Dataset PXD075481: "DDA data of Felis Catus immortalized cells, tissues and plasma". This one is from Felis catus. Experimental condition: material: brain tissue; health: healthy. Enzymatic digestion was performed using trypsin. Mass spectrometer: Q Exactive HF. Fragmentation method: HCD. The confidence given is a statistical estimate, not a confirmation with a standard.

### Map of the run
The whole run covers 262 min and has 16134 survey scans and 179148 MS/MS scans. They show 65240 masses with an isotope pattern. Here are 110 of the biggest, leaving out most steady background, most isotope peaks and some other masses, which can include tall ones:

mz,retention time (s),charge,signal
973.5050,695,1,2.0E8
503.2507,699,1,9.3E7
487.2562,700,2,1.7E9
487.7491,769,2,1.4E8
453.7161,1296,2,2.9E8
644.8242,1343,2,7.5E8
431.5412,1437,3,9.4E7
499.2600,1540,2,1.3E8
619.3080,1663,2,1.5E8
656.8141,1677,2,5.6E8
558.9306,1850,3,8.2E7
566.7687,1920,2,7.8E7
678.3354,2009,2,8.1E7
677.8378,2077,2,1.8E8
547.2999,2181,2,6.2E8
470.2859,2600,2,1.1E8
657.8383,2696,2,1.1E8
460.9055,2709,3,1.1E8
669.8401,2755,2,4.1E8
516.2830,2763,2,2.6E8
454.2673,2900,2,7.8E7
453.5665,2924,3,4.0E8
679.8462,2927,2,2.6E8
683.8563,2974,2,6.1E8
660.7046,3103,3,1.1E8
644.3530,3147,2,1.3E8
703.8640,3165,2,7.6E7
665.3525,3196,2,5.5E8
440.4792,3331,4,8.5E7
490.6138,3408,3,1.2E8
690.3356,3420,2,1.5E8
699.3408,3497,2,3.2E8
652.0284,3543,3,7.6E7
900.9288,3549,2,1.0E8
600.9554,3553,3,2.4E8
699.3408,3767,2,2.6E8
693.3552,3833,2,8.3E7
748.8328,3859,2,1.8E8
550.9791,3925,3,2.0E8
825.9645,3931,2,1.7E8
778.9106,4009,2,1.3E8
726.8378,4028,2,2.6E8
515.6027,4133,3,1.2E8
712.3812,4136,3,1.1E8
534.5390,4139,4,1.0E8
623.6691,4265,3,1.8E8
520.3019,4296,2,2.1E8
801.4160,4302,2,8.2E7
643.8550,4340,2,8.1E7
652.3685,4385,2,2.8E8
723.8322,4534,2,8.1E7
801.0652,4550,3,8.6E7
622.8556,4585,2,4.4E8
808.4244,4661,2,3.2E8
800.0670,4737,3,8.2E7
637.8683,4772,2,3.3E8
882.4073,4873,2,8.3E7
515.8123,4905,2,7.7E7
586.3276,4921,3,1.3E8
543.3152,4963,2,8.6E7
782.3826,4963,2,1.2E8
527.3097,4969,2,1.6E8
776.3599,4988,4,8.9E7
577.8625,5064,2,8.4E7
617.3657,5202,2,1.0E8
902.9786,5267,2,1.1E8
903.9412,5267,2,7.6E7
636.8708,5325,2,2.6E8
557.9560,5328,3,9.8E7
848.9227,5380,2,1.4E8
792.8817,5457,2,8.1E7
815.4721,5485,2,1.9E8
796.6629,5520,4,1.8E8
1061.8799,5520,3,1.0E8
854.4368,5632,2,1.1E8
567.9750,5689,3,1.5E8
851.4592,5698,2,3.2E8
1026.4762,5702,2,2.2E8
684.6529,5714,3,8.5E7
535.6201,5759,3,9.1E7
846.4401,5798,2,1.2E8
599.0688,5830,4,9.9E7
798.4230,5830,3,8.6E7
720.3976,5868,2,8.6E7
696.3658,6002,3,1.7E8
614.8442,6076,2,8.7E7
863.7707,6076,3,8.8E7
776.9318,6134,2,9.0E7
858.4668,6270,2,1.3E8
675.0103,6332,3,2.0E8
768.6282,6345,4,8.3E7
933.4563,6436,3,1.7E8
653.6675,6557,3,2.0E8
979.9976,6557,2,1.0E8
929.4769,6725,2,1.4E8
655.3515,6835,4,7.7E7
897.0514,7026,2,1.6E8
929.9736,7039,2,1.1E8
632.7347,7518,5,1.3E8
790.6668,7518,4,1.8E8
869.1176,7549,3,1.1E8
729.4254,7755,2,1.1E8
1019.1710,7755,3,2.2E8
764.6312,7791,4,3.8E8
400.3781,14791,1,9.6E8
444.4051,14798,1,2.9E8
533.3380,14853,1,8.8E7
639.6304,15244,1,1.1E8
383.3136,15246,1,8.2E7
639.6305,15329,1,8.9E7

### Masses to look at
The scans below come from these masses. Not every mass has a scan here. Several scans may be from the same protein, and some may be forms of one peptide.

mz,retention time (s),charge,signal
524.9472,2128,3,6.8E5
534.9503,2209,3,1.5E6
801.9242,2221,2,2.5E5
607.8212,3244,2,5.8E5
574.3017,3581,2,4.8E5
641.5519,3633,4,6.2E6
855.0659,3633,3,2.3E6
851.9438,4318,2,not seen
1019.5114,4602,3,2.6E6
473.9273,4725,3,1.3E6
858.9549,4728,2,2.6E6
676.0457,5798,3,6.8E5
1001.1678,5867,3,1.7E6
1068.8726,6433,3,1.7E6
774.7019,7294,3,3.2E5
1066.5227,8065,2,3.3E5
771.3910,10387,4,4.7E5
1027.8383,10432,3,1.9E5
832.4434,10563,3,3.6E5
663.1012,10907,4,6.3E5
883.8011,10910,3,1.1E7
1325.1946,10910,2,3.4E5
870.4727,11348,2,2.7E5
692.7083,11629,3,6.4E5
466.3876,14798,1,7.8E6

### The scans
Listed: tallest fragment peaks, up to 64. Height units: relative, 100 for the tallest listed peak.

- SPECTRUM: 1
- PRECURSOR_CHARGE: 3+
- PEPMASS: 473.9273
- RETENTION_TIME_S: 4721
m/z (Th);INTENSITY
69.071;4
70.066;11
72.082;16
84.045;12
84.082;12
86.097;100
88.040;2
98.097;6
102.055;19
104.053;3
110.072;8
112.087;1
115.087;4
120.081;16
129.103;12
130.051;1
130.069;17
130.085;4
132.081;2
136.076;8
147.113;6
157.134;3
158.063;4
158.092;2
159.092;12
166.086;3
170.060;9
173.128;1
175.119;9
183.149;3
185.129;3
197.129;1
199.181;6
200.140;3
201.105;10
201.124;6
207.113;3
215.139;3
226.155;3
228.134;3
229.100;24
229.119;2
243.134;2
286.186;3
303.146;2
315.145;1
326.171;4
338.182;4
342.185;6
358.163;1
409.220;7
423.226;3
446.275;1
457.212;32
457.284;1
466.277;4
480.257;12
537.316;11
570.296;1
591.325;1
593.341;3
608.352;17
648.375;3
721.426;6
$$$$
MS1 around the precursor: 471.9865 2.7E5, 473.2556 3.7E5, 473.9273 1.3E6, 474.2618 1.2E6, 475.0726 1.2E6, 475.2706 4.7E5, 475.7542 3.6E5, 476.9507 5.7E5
Proposed peptide: EPNRTTIAKAYR (very strong, 99%)
Ion assignments: 86.097 imm L/I; 102.055 a1; 608.352 y5; 84.045 imm E-H2O; 84.082 imm K-NH3; 70.066 imm P; 537.316 y4; 175.119 y1; 136.076 imm Y; 409.220 y3; 338.182 y2; 158.092 y1-NH3; 570.296 PNRTT internal; 591.325 y5-NH3; 112.087 imm R-NH3

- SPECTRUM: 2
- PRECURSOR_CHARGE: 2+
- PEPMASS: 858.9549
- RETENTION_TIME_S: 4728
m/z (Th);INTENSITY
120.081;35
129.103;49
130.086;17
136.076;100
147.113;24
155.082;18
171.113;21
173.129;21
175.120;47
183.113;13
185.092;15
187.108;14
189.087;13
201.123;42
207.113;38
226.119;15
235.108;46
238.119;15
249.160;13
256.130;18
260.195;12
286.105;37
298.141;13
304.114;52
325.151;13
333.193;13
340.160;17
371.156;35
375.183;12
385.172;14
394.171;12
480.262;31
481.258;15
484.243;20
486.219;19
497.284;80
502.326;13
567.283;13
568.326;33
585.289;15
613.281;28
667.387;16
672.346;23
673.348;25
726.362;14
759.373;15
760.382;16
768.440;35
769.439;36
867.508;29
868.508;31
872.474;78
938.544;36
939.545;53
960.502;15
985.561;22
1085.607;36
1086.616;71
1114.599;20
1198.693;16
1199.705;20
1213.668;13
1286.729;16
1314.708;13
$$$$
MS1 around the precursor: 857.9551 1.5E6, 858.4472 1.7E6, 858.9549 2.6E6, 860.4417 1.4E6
Proposed peptide: TSDVTVELPSADLELK (very strong, 99%)
Ion assignments: 872.474 y8; 304.114 b3; 129.103 y1-H2O; 286.105 b3-H2O; 371.156 PSAD internal; 613.281 PSADLE internal; 147.113 y1; 985.561 y9; 1114.599 y10; 484.243 PSADL internal; 486.219 b5-H2O; 256.130 PSA internal; 130.086 y1-NH3; 585.289 b6-H2O; 238.119 PSA-H2O internal; 385.172 b4-H2O; 1314.708 y12; 502.326 y4; 1213.668 y11; 189.087 b2; 260.195 y2

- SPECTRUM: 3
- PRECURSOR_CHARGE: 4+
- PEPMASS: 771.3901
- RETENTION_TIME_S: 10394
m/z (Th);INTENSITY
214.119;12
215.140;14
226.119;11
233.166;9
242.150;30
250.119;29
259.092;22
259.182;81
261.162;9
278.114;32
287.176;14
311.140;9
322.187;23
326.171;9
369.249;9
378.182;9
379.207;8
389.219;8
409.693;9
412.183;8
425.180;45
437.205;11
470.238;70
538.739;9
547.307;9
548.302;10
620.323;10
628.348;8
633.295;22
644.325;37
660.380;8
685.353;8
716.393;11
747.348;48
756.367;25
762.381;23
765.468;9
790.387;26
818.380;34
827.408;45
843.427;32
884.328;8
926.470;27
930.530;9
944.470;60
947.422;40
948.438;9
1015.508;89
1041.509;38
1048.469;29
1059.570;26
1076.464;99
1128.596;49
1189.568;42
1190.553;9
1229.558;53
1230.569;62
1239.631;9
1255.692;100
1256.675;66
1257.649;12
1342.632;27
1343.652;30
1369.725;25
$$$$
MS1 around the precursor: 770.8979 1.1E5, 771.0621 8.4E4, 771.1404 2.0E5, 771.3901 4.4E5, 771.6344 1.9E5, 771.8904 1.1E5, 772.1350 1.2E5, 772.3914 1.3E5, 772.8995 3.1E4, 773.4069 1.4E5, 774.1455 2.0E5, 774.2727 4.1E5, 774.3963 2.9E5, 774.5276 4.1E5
Proposed peptide: RSPEYNAEELVNYFLQLATAQGQHFR via the M+1 peak (strong, 90%) / RSPEYNAEELVN[+0.9840]YFLQLATAQGQHFR (very weak, 10%)
The extra dalton could be deamidation or an isotope peak.
Ion assignments for the leading candidate: 1076.464 b9; 1015.508 y9; 470.238 b4; 944.470 y8; 1128.596 y10; 747.348 b6; 425.180 NYF internal; 1189.568 b10; 947.422 b8; 644.325 y5; 818.380 b7; 843.427 y7; 278.114 YN internal; 242.150 LQ internal; 250.119 YN-CO internal; 1048.469 a9; 926.470 y8-H2O; 790.387 a7; 1369.725 y12; 322.187 y2; 633.295 b5; 259.092 EE internal; 214.119 VN internal; 620.323 y11-NH3++; 311.140 YF internal; 409.693 b7++; 538.739 b9++; 233.166 FL-CO internal; 1239.631 y11-NH3; 378.182 y6-NH3++; 261.162 FL internal; 389.219 FLQ internal

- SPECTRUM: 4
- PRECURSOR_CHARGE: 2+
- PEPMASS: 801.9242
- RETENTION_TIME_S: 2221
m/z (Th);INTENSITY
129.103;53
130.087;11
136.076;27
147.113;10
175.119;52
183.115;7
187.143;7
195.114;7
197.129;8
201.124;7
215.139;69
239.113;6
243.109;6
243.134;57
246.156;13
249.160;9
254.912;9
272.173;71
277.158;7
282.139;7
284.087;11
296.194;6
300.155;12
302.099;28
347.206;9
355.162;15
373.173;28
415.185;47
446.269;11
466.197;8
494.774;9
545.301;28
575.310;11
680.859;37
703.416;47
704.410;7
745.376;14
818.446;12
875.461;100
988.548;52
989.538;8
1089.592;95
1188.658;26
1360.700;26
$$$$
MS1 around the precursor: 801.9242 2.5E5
Proposed peptide: LEGDVTLGDKEVTAR (very strong, 99%)
Ion assignments: 875.461 y8; 1089.592 y10; 215.139 a2; 243.134 b2; 175.119 y1; 988.548 y9; 415.185 b4; 703.416 y6; 680.859 y13++; 373.173 DKE internal; 545.301 y10++; 302.099 EGD internal; 1360.700 y13; 1188.658 y11; 355.162 DKE-H2O internal; 745.376 y14++; 246.156 y2; 300.155 b3; 818.446 y7; 446.269 y4; 284.087 EGD-H2O internal; 575.310 y5; 494.774 y9++; 347.206 y3; 183.115 VT-H2O internal; 201.124 VT internal

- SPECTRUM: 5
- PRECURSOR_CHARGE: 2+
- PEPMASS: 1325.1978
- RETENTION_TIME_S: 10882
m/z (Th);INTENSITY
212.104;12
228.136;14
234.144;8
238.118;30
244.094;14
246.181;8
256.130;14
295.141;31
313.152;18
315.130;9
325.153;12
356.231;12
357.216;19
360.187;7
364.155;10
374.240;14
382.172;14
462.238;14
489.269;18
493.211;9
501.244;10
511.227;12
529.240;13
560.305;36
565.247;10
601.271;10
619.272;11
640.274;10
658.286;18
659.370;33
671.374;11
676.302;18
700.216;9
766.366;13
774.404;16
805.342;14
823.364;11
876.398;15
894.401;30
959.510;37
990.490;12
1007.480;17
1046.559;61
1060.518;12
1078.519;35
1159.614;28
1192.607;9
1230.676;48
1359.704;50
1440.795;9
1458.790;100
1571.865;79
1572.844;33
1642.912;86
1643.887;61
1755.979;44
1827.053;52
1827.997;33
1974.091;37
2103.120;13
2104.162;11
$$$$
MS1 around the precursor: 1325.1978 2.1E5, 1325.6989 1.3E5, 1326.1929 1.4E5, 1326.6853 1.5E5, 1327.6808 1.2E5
Proposed peptide: GPGTSFEFALAIVEALSGKDVADQVK (very strong, 99%)
Ion assignments: 1458.790 y14; 1642.912 y16; 1571.865 y15; 1046.559 y10; 1827.053 y18; 1359.704 y13; 1230.676 y12; 1755.979 y17; 959.510 y9; 1974.091 y19; 560.305 y5; 1078.519 b11; 659.370 y6; 295.141 b4-H2O; 894.401 b9; 238.118 PGT-H2O internal; 1159.614 y11; 357.216 y3-NH3; 313.152 b4; 658.286 b7-H2O; 489.269 y4; 676.302 b7; 1007.480 b10; 774.404 y7; 876.398 b9-H2O; 374.240 y3; 228.136 QV internal; 805.342 b8-H2O; 244.094 DQ internal; 256.130 PGT internal; 382.172 b5-H2O; 2103.120 y20; 529.240 b6-H2O; 212.104 b3; 356.231 y3-H2O; 1060.518 b11-H2O; 823.364 b8; 619.272 PGTSFE internal; 1440.795 y14-H2O; 315.130 ADQ internal; 246.181 y2

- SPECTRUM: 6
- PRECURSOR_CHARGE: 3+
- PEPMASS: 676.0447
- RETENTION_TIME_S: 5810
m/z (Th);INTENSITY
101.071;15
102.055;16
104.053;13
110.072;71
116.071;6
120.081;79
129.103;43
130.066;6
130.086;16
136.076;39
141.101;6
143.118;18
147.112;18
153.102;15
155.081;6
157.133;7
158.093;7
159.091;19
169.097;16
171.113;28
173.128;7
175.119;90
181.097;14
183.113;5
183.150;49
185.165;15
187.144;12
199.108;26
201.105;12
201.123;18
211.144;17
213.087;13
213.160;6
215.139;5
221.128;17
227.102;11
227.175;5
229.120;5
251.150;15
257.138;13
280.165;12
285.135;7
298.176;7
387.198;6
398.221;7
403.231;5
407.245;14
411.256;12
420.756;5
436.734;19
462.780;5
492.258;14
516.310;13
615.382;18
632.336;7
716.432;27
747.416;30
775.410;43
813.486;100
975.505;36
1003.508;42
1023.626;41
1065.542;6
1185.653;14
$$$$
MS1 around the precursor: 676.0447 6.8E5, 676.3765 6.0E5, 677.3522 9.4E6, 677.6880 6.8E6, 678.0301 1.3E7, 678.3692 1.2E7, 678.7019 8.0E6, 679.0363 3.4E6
Proposed peptide: TFSRPSVPMPLPTVLLDR (very strong, 99%)
Ion assignments: 813.486 y7; 175.119 y1; 120.081 imm F; 183.150 PL-CO internal; 775.410 b7; 1003.508 b9; 1023.626 y9; 975.505 a9; 747.416 a7; 171.113 PT-CO internal; 716.432 y6; 199.108 PT internal; 436.734 b8++; 615.382 y5; 201.123 TV internal; 221.128 a2; 211.144 PL internal; 185.165 VL-CO internal; 492.258 b4; 181.097 PT-H2O internal; 407.245 y7++; 516.310 y4; 104.053 imm M; 280.165 PTV-H2O internal; 298.176 PTV internal; 158.093 y1-NH3; 173.128 TV-CO internal; 213.160 VL internal; 229.120 LD internal; 183.113 TV-H2O internal; 403.231 y3; 227.175 LL internal

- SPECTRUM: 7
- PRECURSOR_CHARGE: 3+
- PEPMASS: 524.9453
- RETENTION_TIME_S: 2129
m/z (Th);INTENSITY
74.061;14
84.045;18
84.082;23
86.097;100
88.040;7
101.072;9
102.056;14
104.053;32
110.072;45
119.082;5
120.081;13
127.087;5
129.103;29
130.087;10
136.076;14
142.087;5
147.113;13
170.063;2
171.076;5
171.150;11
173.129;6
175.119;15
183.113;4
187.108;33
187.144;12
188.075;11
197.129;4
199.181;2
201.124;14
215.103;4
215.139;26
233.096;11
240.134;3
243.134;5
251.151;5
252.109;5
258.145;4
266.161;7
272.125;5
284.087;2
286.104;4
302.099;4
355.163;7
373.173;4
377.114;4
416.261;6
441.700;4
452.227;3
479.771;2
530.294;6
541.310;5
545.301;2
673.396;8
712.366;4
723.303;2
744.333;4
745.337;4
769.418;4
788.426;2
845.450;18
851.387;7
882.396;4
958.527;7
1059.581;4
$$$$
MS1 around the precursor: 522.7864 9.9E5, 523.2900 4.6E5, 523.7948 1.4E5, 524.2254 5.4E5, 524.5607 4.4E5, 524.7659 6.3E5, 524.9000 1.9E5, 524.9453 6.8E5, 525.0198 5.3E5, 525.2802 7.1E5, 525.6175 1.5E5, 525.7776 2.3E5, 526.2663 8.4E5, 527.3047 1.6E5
Proposed peptide: LEGDVTLGDKEVAAR (very strong, 99%)
Ion assignments: 86.097 imm L/I; 215.139 a2; 84.082 imm K-NH3; 84.045 imm E-H2O; 845.450 y8; 175.119 y1; 74.061 imm T; 102.056 imm E; 673.396 y6; 88.040 imm D; 958.527 y9; 355.163 DKE-H2O internal; 530.294 y10++; 416.261 y4; 243.134 b2; 272.125 GDV internal; 373.173 DKE internal; 302.099 EGD internal; 1059.581 y10; 479.771 y9++; 545.301 y5; 284.087 EGD-H2O internal; 788.426 y7

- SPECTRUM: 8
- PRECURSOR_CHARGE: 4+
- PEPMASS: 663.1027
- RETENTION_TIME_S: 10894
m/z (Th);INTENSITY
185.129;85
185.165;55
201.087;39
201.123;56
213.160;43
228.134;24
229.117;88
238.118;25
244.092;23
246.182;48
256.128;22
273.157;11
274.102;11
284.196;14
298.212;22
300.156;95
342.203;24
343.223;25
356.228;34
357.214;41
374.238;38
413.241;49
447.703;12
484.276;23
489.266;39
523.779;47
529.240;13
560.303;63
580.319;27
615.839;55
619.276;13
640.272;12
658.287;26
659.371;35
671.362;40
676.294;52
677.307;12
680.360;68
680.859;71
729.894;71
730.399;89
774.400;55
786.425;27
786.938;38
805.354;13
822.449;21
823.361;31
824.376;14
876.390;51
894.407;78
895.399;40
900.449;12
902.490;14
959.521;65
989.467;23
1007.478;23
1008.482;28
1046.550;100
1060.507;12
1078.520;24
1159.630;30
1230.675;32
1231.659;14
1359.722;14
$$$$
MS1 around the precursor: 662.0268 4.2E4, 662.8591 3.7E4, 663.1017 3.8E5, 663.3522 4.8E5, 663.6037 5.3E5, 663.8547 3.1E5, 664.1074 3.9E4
Same neutral mass as scan 5, in a different charge state and at about the same time. Recurring here: scan 5's y5, y6, y7, y9, y10, y11, y12 and y13.
Proposed peptide: GPGTSFEFALAIVEALSGKDVADQVK (very strong, 98%)
Ion assignments: 1046.550 y10; 300.156 VEA internal; 730.399 y14++ isotope; 229.117 VE internal; 185.129 AL internal; 894.407 b9; 729.894 y14++; 680.859 y13++ isotope; 680.360 y13++; 959.521 y9; 560.303 y5; 201.123 LS internal; 185.165 IV-CO internal; 615.839 y12++; 774.400 y7; 676.294 b7; 876.390 b9-H2O; 413.241 AIVE internal; 246.182 y2; 523.779 y10++; 213.160 IV internal; 357.214 y3-NH3; 671.362 y13-H2O++; 489.266 y4; 201.087 EA internal; 374.238 y3; 659.371 y6; 356.228 y3-H2O; 1230.675 y12; 823.361 b8; 1159.630 y11; 1008.482 b10 isotope; 786.425 y15++; 580.319 y11++; 658.287 b7-H2O; 238.118 PGT-H2O internal; 228.134 QV internal; 1078.520 b11; 342.203 IVE internal; 1007.478 b10; 244.092 DQ internal; 989.467 b10-H2O; 298.212 LAI internal; 256.128 PGT internal; 902.490 y8; 1359.722 y13; 284.196 AIV internal; 805.354 b8-H2O; 529.240 b6-H2O; 619.276 PGTSFE internal; 1060.507 b11-H2O; 273.157 SGK internal

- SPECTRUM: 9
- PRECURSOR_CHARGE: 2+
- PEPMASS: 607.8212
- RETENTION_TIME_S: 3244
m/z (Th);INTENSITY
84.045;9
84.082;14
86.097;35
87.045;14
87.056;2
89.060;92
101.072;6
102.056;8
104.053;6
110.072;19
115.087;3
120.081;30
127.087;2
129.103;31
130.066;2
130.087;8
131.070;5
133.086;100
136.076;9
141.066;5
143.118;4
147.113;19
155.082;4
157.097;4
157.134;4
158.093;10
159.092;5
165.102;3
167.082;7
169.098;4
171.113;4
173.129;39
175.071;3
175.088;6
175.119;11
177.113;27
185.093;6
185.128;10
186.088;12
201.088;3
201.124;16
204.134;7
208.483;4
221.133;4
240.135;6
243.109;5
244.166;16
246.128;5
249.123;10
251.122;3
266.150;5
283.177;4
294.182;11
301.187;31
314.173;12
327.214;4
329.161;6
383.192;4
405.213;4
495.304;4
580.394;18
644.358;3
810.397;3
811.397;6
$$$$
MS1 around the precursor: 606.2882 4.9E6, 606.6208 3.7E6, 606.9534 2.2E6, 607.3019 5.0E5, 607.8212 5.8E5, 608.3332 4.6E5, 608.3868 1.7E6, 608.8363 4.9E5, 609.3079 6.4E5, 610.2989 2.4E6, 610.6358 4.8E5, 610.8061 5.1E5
Proposed peptide: SLEAAVDVSVPK (weak, 60%)
Ion assignments: 173.129 a2; 86.097 imm L/I; 129.103 y1-H2O; 147.113 y1; 244.166 y2; 201.124 b2; 84.082 imm K-NH3; 314.173 y6-NH3++; 84.045 imm E-H2O; 130.087 y1-NH3; 102.056 imm E; 383.192 b4-H2O; 644.358 y6

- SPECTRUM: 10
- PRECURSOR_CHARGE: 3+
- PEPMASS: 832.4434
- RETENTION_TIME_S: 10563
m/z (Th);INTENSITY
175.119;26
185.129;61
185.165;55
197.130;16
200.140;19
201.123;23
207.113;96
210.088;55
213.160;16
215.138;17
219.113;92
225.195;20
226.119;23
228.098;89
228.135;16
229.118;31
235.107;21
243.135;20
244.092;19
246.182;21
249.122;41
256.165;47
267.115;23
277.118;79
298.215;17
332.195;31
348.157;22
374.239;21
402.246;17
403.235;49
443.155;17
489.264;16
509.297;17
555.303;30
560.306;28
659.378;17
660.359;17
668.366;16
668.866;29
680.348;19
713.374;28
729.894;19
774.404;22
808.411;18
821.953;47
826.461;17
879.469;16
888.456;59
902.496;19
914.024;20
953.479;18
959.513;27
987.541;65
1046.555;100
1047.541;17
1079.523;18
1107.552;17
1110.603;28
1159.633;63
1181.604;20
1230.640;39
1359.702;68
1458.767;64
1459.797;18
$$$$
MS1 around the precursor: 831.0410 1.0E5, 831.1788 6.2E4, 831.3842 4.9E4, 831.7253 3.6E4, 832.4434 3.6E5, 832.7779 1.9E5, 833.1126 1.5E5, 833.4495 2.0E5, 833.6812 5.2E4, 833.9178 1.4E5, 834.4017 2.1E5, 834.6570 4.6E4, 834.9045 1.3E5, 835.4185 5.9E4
Relative to scan 5, this peptide measures about 154.07 Da lighter. Shared peaks include scan 5's y5, y6, y7, y9, y10, y11, y13 and y14.
Proposed peptide: GTSFEFALAIVEALSGKDVADQVK (very strong, 99%)
Ion assignments: 1046.555 y10; 228.098 b3-H2O; 1359.702 y13; 987.541 y19++; 1458.767 y14; 1159.633 y11; 403.235 FALA internal; 821.953 y16++; 256.165 ALA internal; 332.195 FAL internal; 560.306 y5; 959.513 y9; 774.404 y7; 348.157 EFA internal; 374.239 y3; 246.182 y2; 914.024 y18++; 902.496 y8; 729.894 y14++; 680.348 y13++; 659.378 y6; 298.215 LAI internal; 489.264 y4

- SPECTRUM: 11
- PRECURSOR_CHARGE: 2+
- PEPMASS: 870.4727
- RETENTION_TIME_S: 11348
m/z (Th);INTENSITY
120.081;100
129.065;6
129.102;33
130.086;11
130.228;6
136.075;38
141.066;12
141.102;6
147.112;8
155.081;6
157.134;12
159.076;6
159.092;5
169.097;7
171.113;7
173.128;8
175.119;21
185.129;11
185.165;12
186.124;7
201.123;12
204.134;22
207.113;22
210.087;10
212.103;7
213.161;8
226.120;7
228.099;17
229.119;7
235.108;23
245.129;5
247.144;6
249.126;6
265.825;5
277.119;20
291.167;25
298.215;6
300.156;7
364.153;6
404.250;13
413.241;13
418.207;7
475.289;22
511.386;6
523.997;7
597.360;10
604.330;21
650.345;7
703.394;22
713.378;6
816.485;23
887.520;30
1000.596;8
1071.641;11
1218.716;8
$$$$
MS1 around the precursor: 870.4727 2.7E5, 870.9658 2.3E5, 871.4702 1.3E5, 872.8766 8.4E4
Compared with scan 10, this peptide measures about 755.38 Da lighter. Shifted by that mass: scan 10's y9 to 204.134 (y2 here), y11 to 404.250 (y4 here), y13 to 604.330 (y6 here), y14 to 703.394 (y7 here).
Proposed peptide: GTSFEFALAIVEALSGK (very strong, 99%)
Ion assignments: 120.081 imm F; 129.102 y1-H2O; 887.520 y9; 291.167 y3; 816.485 y8; 235.108 SF internal; 475.289 y5; 204.134 y2; 703.394 y7; 207.113 SF-CO internal; 604.330 y6; 277.119 FE internal; 228.099 b3-H2O; 404.250 y4; 413.241 AIVE internal; 185.165 IV-CO internal; 141.066 b2-H2O; 201.123 LS internal; 157.134 AL-CO internal; 1071.641 y11; 130.086 y1-NH3; 185.129 AL internal; 147.112 y1; 173.128 LS-CO internal; 1000.596 y10; 213.161 IV internal; 1218.716 y12; 300.156 VEA internal; 229.119 VE internal; 186.124 y2-H2O; 298.215 LAI internal; 364.153 SFE internal; 159.076 b2

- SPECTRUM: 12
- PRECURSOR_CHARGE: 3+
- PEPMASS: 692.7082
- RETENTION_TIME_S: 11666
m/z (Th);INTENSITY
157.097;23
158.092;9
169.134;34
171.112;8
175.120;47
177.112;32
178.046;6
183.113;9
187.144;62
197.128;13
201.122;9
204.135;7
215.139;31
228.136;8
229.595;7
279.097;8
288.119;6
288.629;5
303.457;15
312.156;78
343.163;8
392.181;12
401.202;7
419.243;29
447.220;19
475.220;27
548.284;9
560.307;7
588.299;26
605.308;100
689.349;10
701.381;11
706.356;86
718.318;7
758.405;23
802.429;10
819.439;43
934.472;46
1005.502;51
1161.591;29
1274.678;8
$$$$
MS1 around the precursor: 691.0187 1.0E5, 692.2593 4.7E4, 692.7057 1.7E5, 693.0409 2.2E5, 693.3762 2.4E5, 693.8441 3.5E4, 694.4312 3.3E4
Proposed peptide: ITPVDYLLGVADLTGELMR (very strong, 99%)
Ion assignments: 605.308 y5; 706.356 y6; 312.156 PVD internal; 187.144 a2; 1005.502 y9; 175.120 y1; 934.472 y8; 819.439 y7; 215.139 b2; 419.243 y3; 1161.591 y11; 475.220 PVDY internal; 588.299 PVDYL internal; 157.097 GV internal; 197.128 b2-H2O; 392.181 DYL internal; 701.381 PVDYLL internal; 802.429 b7; 689.349 b6; 158.092 y1-NH3; 548.284 y4; 1274.678 y12; 279.097 DY internal; 171.112 LG internal; 343.163 GVAD internal; 228.136 GVA internal; 401.202 ADLT internal; 288.119 TGE internal

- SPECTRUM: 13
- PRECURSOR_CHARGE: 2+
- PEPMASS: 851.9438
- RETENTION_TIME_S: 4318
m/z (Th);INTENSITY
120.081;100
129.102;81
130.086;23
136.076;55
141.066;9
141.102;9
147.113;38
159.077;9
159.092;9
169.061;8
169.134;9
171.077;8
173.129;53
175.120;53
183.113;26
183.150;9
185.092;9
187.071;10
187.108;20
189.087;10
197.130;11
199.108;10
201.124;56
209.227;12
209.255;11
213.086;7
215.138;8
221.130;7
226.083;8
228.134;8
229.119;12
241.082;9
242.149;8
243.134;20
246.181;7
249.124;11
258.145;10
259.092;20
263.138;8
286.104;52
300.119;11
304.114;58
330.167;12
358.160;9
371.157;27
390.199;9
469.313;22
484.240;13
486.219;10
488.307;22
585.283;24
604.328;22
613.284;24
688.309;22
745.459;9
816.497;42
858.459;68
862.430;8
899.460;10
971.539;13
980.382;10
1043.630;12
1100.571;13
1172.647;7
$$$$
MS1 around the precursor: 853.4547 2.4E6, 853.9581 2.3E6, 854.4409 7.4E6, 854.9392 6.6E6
Proposed peptide: TSDVTVELPSADLEVK (very strong, 99%)
Ion assignments: 129.102 y1-H2O; 858.459 y8; 304.114 b3; 286.104 b3-H2O; 147.113 y1; 371.157 PSAD internal; 585.283 b6-H2O; 613.284 PSADLE internal; 130.086 y1-NH3; 488.307 y4; 971.539 y9; 1100.571 y10; 484.240 PSADL internal; 330.167 TVE internal; 486.219 b5-H2O; 189.087 b2; 358.160 DLE internal; 171.077 b2-H2O; 246.181 y2

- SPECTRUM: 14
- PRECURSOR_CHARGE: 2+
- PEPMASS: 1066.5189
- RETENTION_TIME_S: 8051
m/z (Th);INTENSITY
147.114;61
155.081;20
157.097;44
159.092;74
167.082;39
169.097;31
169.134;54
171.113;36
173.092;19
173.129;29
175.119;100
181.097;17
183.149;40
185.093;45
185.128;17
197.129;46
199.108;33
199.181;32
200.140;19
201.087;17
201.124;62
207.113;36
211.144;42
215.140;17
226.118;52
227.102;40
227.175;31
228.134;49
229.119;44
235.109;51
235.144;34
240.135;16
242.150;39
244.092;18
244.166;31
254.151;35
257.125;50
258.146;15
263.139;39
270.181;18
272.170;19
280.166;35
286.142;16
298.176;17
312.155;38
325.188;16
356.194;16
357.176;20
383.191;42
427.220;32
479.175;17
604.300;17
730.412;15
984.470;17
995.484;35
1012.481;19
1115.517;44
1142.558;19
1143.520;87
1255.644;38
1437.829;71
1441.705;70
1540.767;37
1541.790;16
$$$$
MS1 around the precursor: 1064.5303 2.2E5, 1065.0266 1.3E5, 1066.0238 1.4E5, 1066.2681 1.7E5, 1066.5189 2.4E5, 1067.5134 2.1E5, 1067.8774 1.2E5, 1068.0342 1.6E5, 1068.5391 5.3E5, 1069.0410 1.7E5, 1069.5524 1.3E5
Proposed peptide: YAEDIVGELFTQANTFASR (strong, 90%)
Ion assignments: 175.119 y1; 1441.705 y13; 235.109 b2; 1255.644 y11; 1540.767 y14; 207.113 a2; 995.484 y9; 1142.558 y10; 479.175 b4

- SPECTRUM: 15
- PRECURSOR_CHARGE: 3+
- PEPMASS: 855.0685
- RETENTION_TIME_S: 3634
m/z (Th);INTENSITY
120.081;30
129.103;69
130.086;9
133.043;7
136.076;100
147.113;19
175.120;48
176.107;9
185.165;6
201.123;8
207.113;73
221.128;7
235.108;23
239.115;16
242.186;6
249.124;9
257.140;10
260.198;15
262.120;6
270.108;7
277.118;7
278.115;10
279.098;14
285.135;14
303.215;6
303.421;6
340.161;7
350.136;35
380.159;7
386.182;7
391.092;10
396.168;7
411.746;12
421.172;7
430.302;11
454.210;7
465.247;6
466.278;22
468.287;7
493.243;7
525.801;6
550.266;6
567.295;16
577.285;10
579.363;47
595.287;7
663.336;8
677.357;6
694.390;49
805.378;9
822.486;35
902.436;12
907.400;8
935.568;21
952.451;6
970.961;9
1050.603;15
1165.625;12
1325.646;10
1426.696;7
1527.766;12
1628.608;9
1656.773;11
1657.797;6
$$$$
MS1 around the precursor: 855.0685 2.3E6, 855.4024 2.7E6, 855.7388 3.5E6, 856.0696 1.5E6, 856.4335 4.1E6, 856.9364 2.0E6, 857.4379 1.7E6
Proposed peptide: AYDATTHFETTC[+57.0215]DDIKDIYKR (very strong, 99%)
Ion assignments: 136.076 imm Y; 207.113 a2; 694.390 y5; 175.120 y1; 579.363 y4; 350.136 b3; 822.486 y6; 120.081 imm F; 235.108 b2; 466.278 y3; 935.568 y7; 239.115 TH internal; 1050.603 y8; 279.098 YD internal; 285.135 HF internal; 411.746 y6++; 902.436 y14++; 1165.625 y9; 1527.766 y12; 1656.773 y13; 1325.646 y10; 391.092 C[+57.0215]DD internal; 257.140 HF-CO internal; 1628.608 b14; 249.124 FE-CO internal; 970.961 y15++; 663.336 y10++; 907.400 b8; 340.161 TTH internal; 421.172 b4; 277.118 FE internal; 386.182 THF internal; 468.287 y7++; 133.043 imm C(cam); 1426.696 y11; 303.215 y2; 242.186 IK internal; 677.357 y5-NH3; 525.801 y8++

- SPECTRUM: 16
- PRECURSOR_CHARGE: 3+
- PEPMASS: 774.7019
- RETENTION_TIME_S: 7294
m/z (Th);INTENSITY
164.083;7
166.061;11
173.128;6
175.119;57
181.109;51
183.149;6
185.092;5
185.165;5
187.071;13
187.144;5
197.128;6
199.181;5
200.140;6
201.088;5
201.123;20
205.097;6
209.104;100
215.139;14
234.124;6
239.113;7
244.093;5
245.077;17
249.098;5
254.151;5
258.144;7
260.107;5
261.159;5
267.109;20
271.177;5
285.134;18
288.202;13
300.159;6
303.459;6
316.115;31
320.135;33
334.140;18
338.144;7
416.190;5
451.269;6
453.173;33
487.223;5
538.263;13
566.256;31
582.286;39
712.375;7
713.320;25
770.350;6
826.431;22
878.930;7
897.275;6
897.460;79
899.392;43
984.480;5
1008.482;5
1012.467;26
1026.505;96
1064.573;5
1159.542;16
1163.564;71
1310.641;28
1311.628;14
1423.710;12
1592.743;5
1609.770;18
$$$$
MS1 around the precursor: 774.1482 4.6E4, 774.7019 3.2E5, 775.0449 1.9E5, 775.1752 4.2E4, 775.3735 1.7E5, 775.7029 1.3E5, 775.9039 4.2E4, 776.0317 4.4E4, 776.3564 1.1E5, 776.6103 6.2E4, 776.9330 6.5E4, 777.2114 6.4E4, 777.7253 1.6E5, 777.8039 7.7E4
Proposed peptide: HAEDIFGELFHEANNFYIR (very strong, 99%)
Ion assignments: 209.104 b2; 1026.505 y8; 897.460 y7; 1163.564 y9; 175.119 y1; 181.109 a2; 899.392 b8; 582.286 y9++; 320.135 b3-H2O; 453.173 b4; 316.115 AED internal; 566.256 b5; 1310.641 y10; 1012.467 b9; 713.320 b6; 826.431 y6; 267.109 HE internal; 334.140 FGE internal; 1609.770 y13; 285.134 FH internal; 245.077 ED internal; 1159.542 b10; 538.263 a5; 187.071 GE internal; 288.202 y2; 1423.710 y11; 338.144 b3; 712.375 y5; 239.113 HE-CO internal; 878.930 y14++; 205.097 FG internal; 451.269 y3; 300.159 GEL internal; 770.350 b7; 1008.482 y8-H2O; 261.159 IF internal; 984.480 y16-NH3++; 271.177 y2-NH3; 249.098 HE-H2O internal; 201.088 AE internal; 1592.743 b14-H2O

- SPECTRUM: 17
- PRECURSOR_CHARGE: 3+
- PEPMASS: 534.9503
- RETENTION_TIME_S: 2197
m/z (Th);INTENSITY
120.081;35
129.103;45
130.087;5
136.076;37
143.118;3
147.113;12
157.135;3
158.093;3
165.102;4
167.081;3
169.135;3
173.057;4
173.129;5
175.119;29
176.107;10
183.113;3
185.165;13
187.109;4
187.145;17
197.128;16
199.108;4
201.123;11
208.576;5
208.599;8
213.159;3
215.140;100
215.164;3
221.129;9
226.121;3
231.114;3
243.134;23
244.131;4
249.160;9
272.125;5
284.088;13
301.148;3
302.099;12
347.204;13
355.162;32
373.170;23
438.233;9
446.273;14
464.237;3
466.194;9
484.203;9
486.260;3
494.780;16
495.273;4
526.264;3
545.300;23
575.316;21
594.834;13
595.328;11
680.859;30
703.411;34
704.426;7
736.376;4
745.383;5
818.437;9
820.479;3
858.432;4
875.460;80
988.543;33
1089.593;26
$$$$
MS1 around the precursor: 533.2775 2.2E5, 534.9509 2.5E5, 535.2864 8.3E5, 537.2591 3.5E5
Same neutral mass as scan 4, in a different charge state and at about the same time. The peaks in common include scan 4's y7, y8, y9, y9++, y10, y10++, y13++ and y14++.
Proposed peptide: LEGDVTLGDKEVTAR (very strong, 99%)
Ion assignments: 215.140 a2; 875.460 y8; 703.411 y6; 988.543 y9; 355.162 DKE-H2O internal; 680.859 y13++; 175.119 y1; 1089.593 y10; 545.300 y10++; 243.134 b2; 373.170 DKE internal; 575.316 y5; 494.780 y9++; 446.273 y4; 594.834 y11++; 347.204 y3; 284.088 EGD-H2O internal; 302.099 EGD internal; 201.123 VT internal; 438.233 y8++; 818.437 y7; 272.125 GDV internal; 745.383 y14++; 173.129 VT-CO internal; 173.057 GD internal; 736.376 y14-H2O++; 165.102 y3-H2O++; 858.432 y8-NH3; 244.131 DK internal; 183.113 VT-H2O internal; 158.093 y1-NH3; 486.260 y9-NH3++

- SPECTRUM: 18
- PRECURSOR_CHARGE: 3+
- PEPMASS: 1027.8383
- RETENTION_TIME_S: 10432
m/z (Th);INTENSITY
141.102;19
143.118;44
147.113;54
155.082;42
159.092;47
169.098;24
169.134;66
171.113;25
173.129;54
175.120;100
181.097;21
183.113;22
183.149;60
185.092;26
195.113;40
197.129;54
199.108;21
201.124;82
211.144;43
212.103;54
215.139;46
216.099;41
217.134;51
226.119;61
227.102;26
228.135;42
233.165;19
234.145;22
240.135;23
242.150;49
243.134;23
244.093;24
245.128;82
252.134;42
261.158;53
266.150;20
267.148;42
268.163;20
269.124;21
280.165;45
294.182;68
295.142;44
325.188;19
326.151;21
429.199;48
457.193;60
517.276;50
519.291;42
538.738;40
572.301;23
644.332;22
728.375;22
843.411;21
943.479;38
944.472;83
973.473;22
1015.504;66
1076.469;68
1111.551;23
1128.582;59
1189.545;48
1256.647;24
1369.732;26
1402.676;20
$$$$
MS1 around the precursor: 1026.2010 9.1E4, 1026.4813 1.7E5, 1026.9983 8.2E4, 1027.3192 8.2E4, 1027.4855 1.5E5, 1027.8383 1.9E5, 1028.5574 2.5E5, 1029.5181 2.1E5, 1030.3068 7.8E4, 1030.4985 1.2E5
Proposed peptide: RSPEYNAEELVNYFLQLATAQGQHFR (strong, 90%)
Ion assignments: 175.120 y1; 944.472 y8; 1076.469 b9; 1015.504 y9; 1128.582 y10; 1189.545 b10; 538.738 b9++; 1369.732 y12; 1256.647 y11; 1111.551 y10-NH3; 644.332 y5; 843.411 y7; 1402.676 b12

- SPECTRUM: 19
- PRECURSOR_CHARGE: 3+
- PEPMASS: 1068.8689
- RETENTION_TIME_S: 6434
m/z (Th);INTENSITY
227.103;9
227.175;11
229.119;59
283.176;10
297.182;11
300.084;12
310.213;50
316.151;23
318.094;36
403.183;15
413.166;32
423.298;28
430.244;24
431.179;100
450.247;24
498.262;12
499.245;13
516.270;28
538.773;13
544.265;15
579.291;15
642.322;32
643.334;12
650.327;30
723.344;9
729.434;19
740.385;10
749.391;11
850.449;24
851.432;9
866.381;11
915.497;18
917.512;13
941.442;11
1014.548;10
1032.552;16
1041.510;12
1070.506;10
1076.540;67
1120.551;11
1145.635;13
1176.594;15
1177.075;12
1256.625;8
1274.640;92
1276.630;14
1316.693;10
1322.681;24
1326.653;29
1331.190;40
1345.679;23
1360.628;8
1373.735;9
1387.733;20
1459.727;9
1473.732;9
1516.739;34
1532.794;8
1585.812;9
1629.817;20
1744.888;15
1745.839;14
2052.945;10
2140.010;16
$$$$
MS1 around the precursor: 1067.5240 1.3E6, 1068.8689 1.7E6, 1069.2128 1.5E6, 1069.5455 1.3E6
Proposed peptide: LDSDIPLVLVSGNHDLGNAPTPETVAEFQR (very strong, 98%)
Ion assignments: 431.179 b4; 1274.640 y11; 1076.540 y9; 229.119 b2; 310.213 PLV internal; 1331.190 y25++; 318.094 DSD internal; 1516.739 y14; 413.166 b4-H2O; 650.327 y5; 516.270 a5; 423.298 IPLV internal; 1322.681 y25-NH3++; 850.449 y7; 450.247 y3; 316.151 b3; 1345.679 y12; 1629.817 y15; 1387.733 y26++; 2140.010 y20; 579.291 y4; 403.183 a4; 544.265 b5; 1176.594 y22++; 538.773 y9++; 300.084 DSD-H2O internal; 749.391 y6; 1070.506 y20++; 1459.727 y13; 227.103 PE internal; 1256.625 y11-H2O
Looks chimeric with: NRPTSIAWDGLDPGKLYTLVM[+15.9949]TDPDAPSR, charge 3, m/z 1068.21; its peaks: 430.244 y4; 642.322 y6; 1041.510 b9; 1326.653 b12

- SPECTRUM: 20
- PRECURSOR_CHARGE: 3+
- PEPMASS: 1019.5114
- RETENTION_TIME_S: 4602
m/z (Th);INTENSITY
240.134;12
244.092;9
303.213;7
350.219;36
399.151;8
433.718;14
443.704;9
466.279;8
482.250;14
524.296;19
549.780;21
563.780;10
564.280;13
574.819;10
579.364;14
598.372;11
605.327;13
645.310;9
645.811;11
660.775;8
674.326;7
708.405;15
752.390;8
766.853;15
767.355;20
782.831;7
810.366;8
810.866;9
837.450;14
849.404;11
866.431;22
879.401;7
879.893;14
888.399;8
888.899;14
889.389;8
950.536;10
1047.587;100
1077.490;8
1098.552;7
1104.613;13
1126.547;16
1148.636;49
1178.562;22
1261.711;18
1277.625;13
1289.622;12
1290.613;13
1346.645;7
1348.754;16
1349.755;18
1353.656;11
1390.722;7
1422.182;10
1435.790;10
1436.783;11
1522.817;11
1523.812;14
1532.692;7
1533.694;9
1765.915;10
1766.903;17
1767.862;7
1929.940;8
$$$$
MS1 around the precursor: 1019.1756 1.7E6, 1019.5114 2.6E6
Proposed peptide: NEEYDVIVLGTGLTEC[+57.0215]ILSGIM[+15.9949]SVN[+0.9840]GKK (very weak, 20%) / NEEYDVIVLGTGLTEC[+57.0215]ILSGIM[+15.9949]SVNGKK via the M+1 peak (very weak, 10%)
Ion assignments for the leading candidate: 1766.903 y16; 1290.613 b12; 244.092 b2

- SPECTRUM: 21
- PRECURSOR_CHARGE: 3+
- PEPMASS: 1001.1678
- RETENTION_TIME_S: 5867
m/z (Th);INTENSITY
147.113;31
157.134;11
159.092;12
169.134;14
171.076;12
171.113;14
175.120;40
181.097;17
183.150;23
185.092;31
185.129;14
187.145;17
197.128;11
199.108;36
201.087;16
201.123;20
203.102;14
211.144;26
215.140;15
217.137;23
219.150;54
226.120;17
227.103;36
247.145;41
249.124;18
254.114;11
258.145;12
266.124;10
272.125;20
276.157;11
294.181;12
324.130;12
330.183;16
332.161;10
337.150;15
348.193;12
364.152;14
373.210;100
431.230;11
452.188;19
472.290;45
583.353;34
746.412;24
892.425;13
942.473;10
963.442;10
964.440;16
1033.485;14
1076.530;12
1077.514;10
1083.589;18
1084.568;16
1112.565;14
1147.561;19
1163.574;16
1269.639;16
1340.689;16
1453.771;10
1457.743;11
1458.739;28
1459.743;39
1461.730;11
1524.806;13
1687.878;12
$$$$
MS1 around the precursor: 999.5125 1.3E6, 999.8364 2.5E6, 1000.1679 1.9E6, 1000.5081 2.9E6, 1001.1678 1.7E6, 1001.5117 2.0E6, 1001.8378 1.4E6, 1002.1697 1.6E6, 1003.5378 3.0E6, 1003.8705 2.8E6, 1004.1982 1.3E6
Proposed peptide: VFTTSTISGGYAEYALAADHTVYPLPEK (strong, 90%)
Ion assignments: 373.210 y3; 219.150 a2; 247.145 b2; 583.353 y5; 147.113 y1; 746.412 y6; 1083.589 y9; 330.183 b3-H2O; 1269.639 y11; 1340.689 y12; 364.152 YAE internal; 1524.806 y14; 1687.878 y15; 348.193 b3; 324.130 ADH internal; 258.145 y2-H2O; 431.230 b4-H2O; 276.157 y2; 1453.771 y13

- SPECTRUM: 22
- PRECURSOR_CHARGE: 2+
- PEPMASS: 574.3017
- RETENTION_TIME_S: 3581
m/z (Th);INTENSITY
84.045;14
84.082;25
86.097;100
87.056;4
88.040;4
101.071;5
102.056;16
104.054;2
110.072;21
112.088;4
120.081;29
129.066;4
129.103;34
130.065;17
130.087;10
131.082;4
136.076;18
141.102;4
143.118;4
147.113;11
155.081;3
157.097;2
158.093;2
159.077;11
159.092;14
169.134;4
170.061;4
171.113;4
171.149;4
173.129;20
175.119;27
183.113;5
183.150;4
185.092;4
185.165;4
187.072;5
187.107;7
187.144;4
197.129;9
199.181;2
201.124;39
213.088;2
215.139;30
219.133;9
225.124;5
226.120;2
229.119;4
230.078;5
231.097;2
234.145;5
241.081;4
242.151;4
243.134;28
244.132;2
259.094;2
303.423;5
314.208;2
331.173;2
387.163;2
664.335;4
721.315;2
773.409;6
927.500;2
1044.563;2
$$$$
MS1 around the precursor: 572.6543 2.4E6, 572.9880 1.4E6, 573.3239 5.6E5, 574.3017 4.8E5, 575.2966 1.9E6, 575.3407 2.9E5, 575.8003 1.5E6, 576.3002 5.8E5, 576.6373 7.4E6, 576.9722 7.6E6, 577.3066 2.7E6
Proposed peptide: IELQMALDSK (strong, 90%)
Ion assignments: 86.097 imm L/I; 129.103 y1-H2O; 215.139 a2; 243.134 b2; 84.082 imm K-NH3; 102.056 imm E; 84.045 imm E-H2O; 147.113 y1; 130.087 y1-NH3; 234.145 y2; 225.124 b2-H2O; 101.071 imm Q; 88.040 imm D; 664.335 y6; 104.054 imm M

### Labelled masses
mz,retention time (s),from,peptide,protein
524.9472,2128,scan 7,LEGDVTLGDKEVAAR,ALPK3
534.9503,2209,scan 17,LEGDVTLGDKEVTAR,ALPK3
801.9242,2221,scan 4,LEGDVTLGDKEVTAR,ALPK3
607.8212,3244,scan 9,SLEAAVDVSVPK (uncertain),"ALPK3, if the peptide is right"
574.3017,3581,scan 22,IELQMALDSK,ROCK2
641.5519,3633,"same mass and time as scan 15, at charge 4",AYDATTHFETTC[+57.0215]DDIKDIYKR,GDI2
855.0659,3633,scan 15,AYDATTHFETTC[+57.0215]DDIKDIYKR,GDI2
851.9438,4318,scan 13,TSDVTVELPSADLEVK,ALPK3
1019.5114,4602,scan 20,NEEYDVIVLGTGLTEC[+57.0215]ILSGIM[+15.9949]SVN[+0.9840]GKK (only a guess),"GDI2, if the peptide is right"
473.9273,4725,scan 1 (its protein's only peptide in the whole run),EPNRTTIAKAYR,ZNF362 (rests on one peptide)
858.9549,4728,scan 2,TSDVTVELPSADLELK,ALPK3
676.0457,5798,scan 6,TFSRPSVPMPLPTVLLDR,DMXL2
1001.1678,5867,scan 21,VFTTSTISGGYAEYALAADHTVYPLPEK,CRYZ
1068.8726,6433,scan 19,LDSDIPLVLVSGNHDLGNAPTPETVAEFQR,CPPED1
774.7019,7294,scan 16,HAEDIFGELFHEANNFYIR,WASF3
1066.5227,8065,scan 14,YAEDIVGELFTQANTFASR,a variant or close relative of WASF3
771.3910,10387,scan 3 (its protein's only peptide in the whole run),RSPEYNAEELVNYFLQLATAQGQHFR via the M+1 peak,MAN2B1 (rests on one peptide)
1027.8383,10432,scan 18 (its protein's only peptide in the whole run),RSPEYNAEELVNYFLQLATAQGQHFR,MAN2B1 (rests on one peptide)
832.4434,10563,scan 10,GTSFEFALAIVEALSGKDVADQVK,PARK7
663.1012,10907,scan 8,GPGTSFEFALAIVEALSGKDVADQVK,PARK7
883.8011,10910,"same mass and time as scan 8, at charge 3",GPGTSFEFALAIVEALSGKDVADQVK,PARK7
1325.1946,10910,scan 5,GPGTSFEFALAIVEALSGKDVADQVK,PARK7
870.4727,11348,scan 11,GTSFEFALAIVEALSGK,PARK7
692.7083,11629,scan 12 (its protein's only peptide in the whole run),ITPVDYLLGVADLTGELMR,TSNAX (rests on one peptide)
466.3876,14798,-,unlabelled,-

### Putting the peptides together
- Scans 2, 4, 7, 13 and 17: 4 peptides of PDZ domain-containing protein (ALPK3, A0ABI7XKR1). These scans cover residues 959-973, 1197-1212, 1302-1316 and 1365-1380 of its 6246 residues. Scan 9 may belong here too.
- Scans 5, 8, 10 and 11: 3 peptides of DJ-1/PfpI domain-containing protein (PARK7, A0ABI7ZWL6). These scans cover residues 137-162 of its 169 residues.
- Scans 14 and 16: 2 peptides of Wiskott-Aldrich syndrome protein family member (WASF3, A0ABI7Z6V9) or of its close relatives.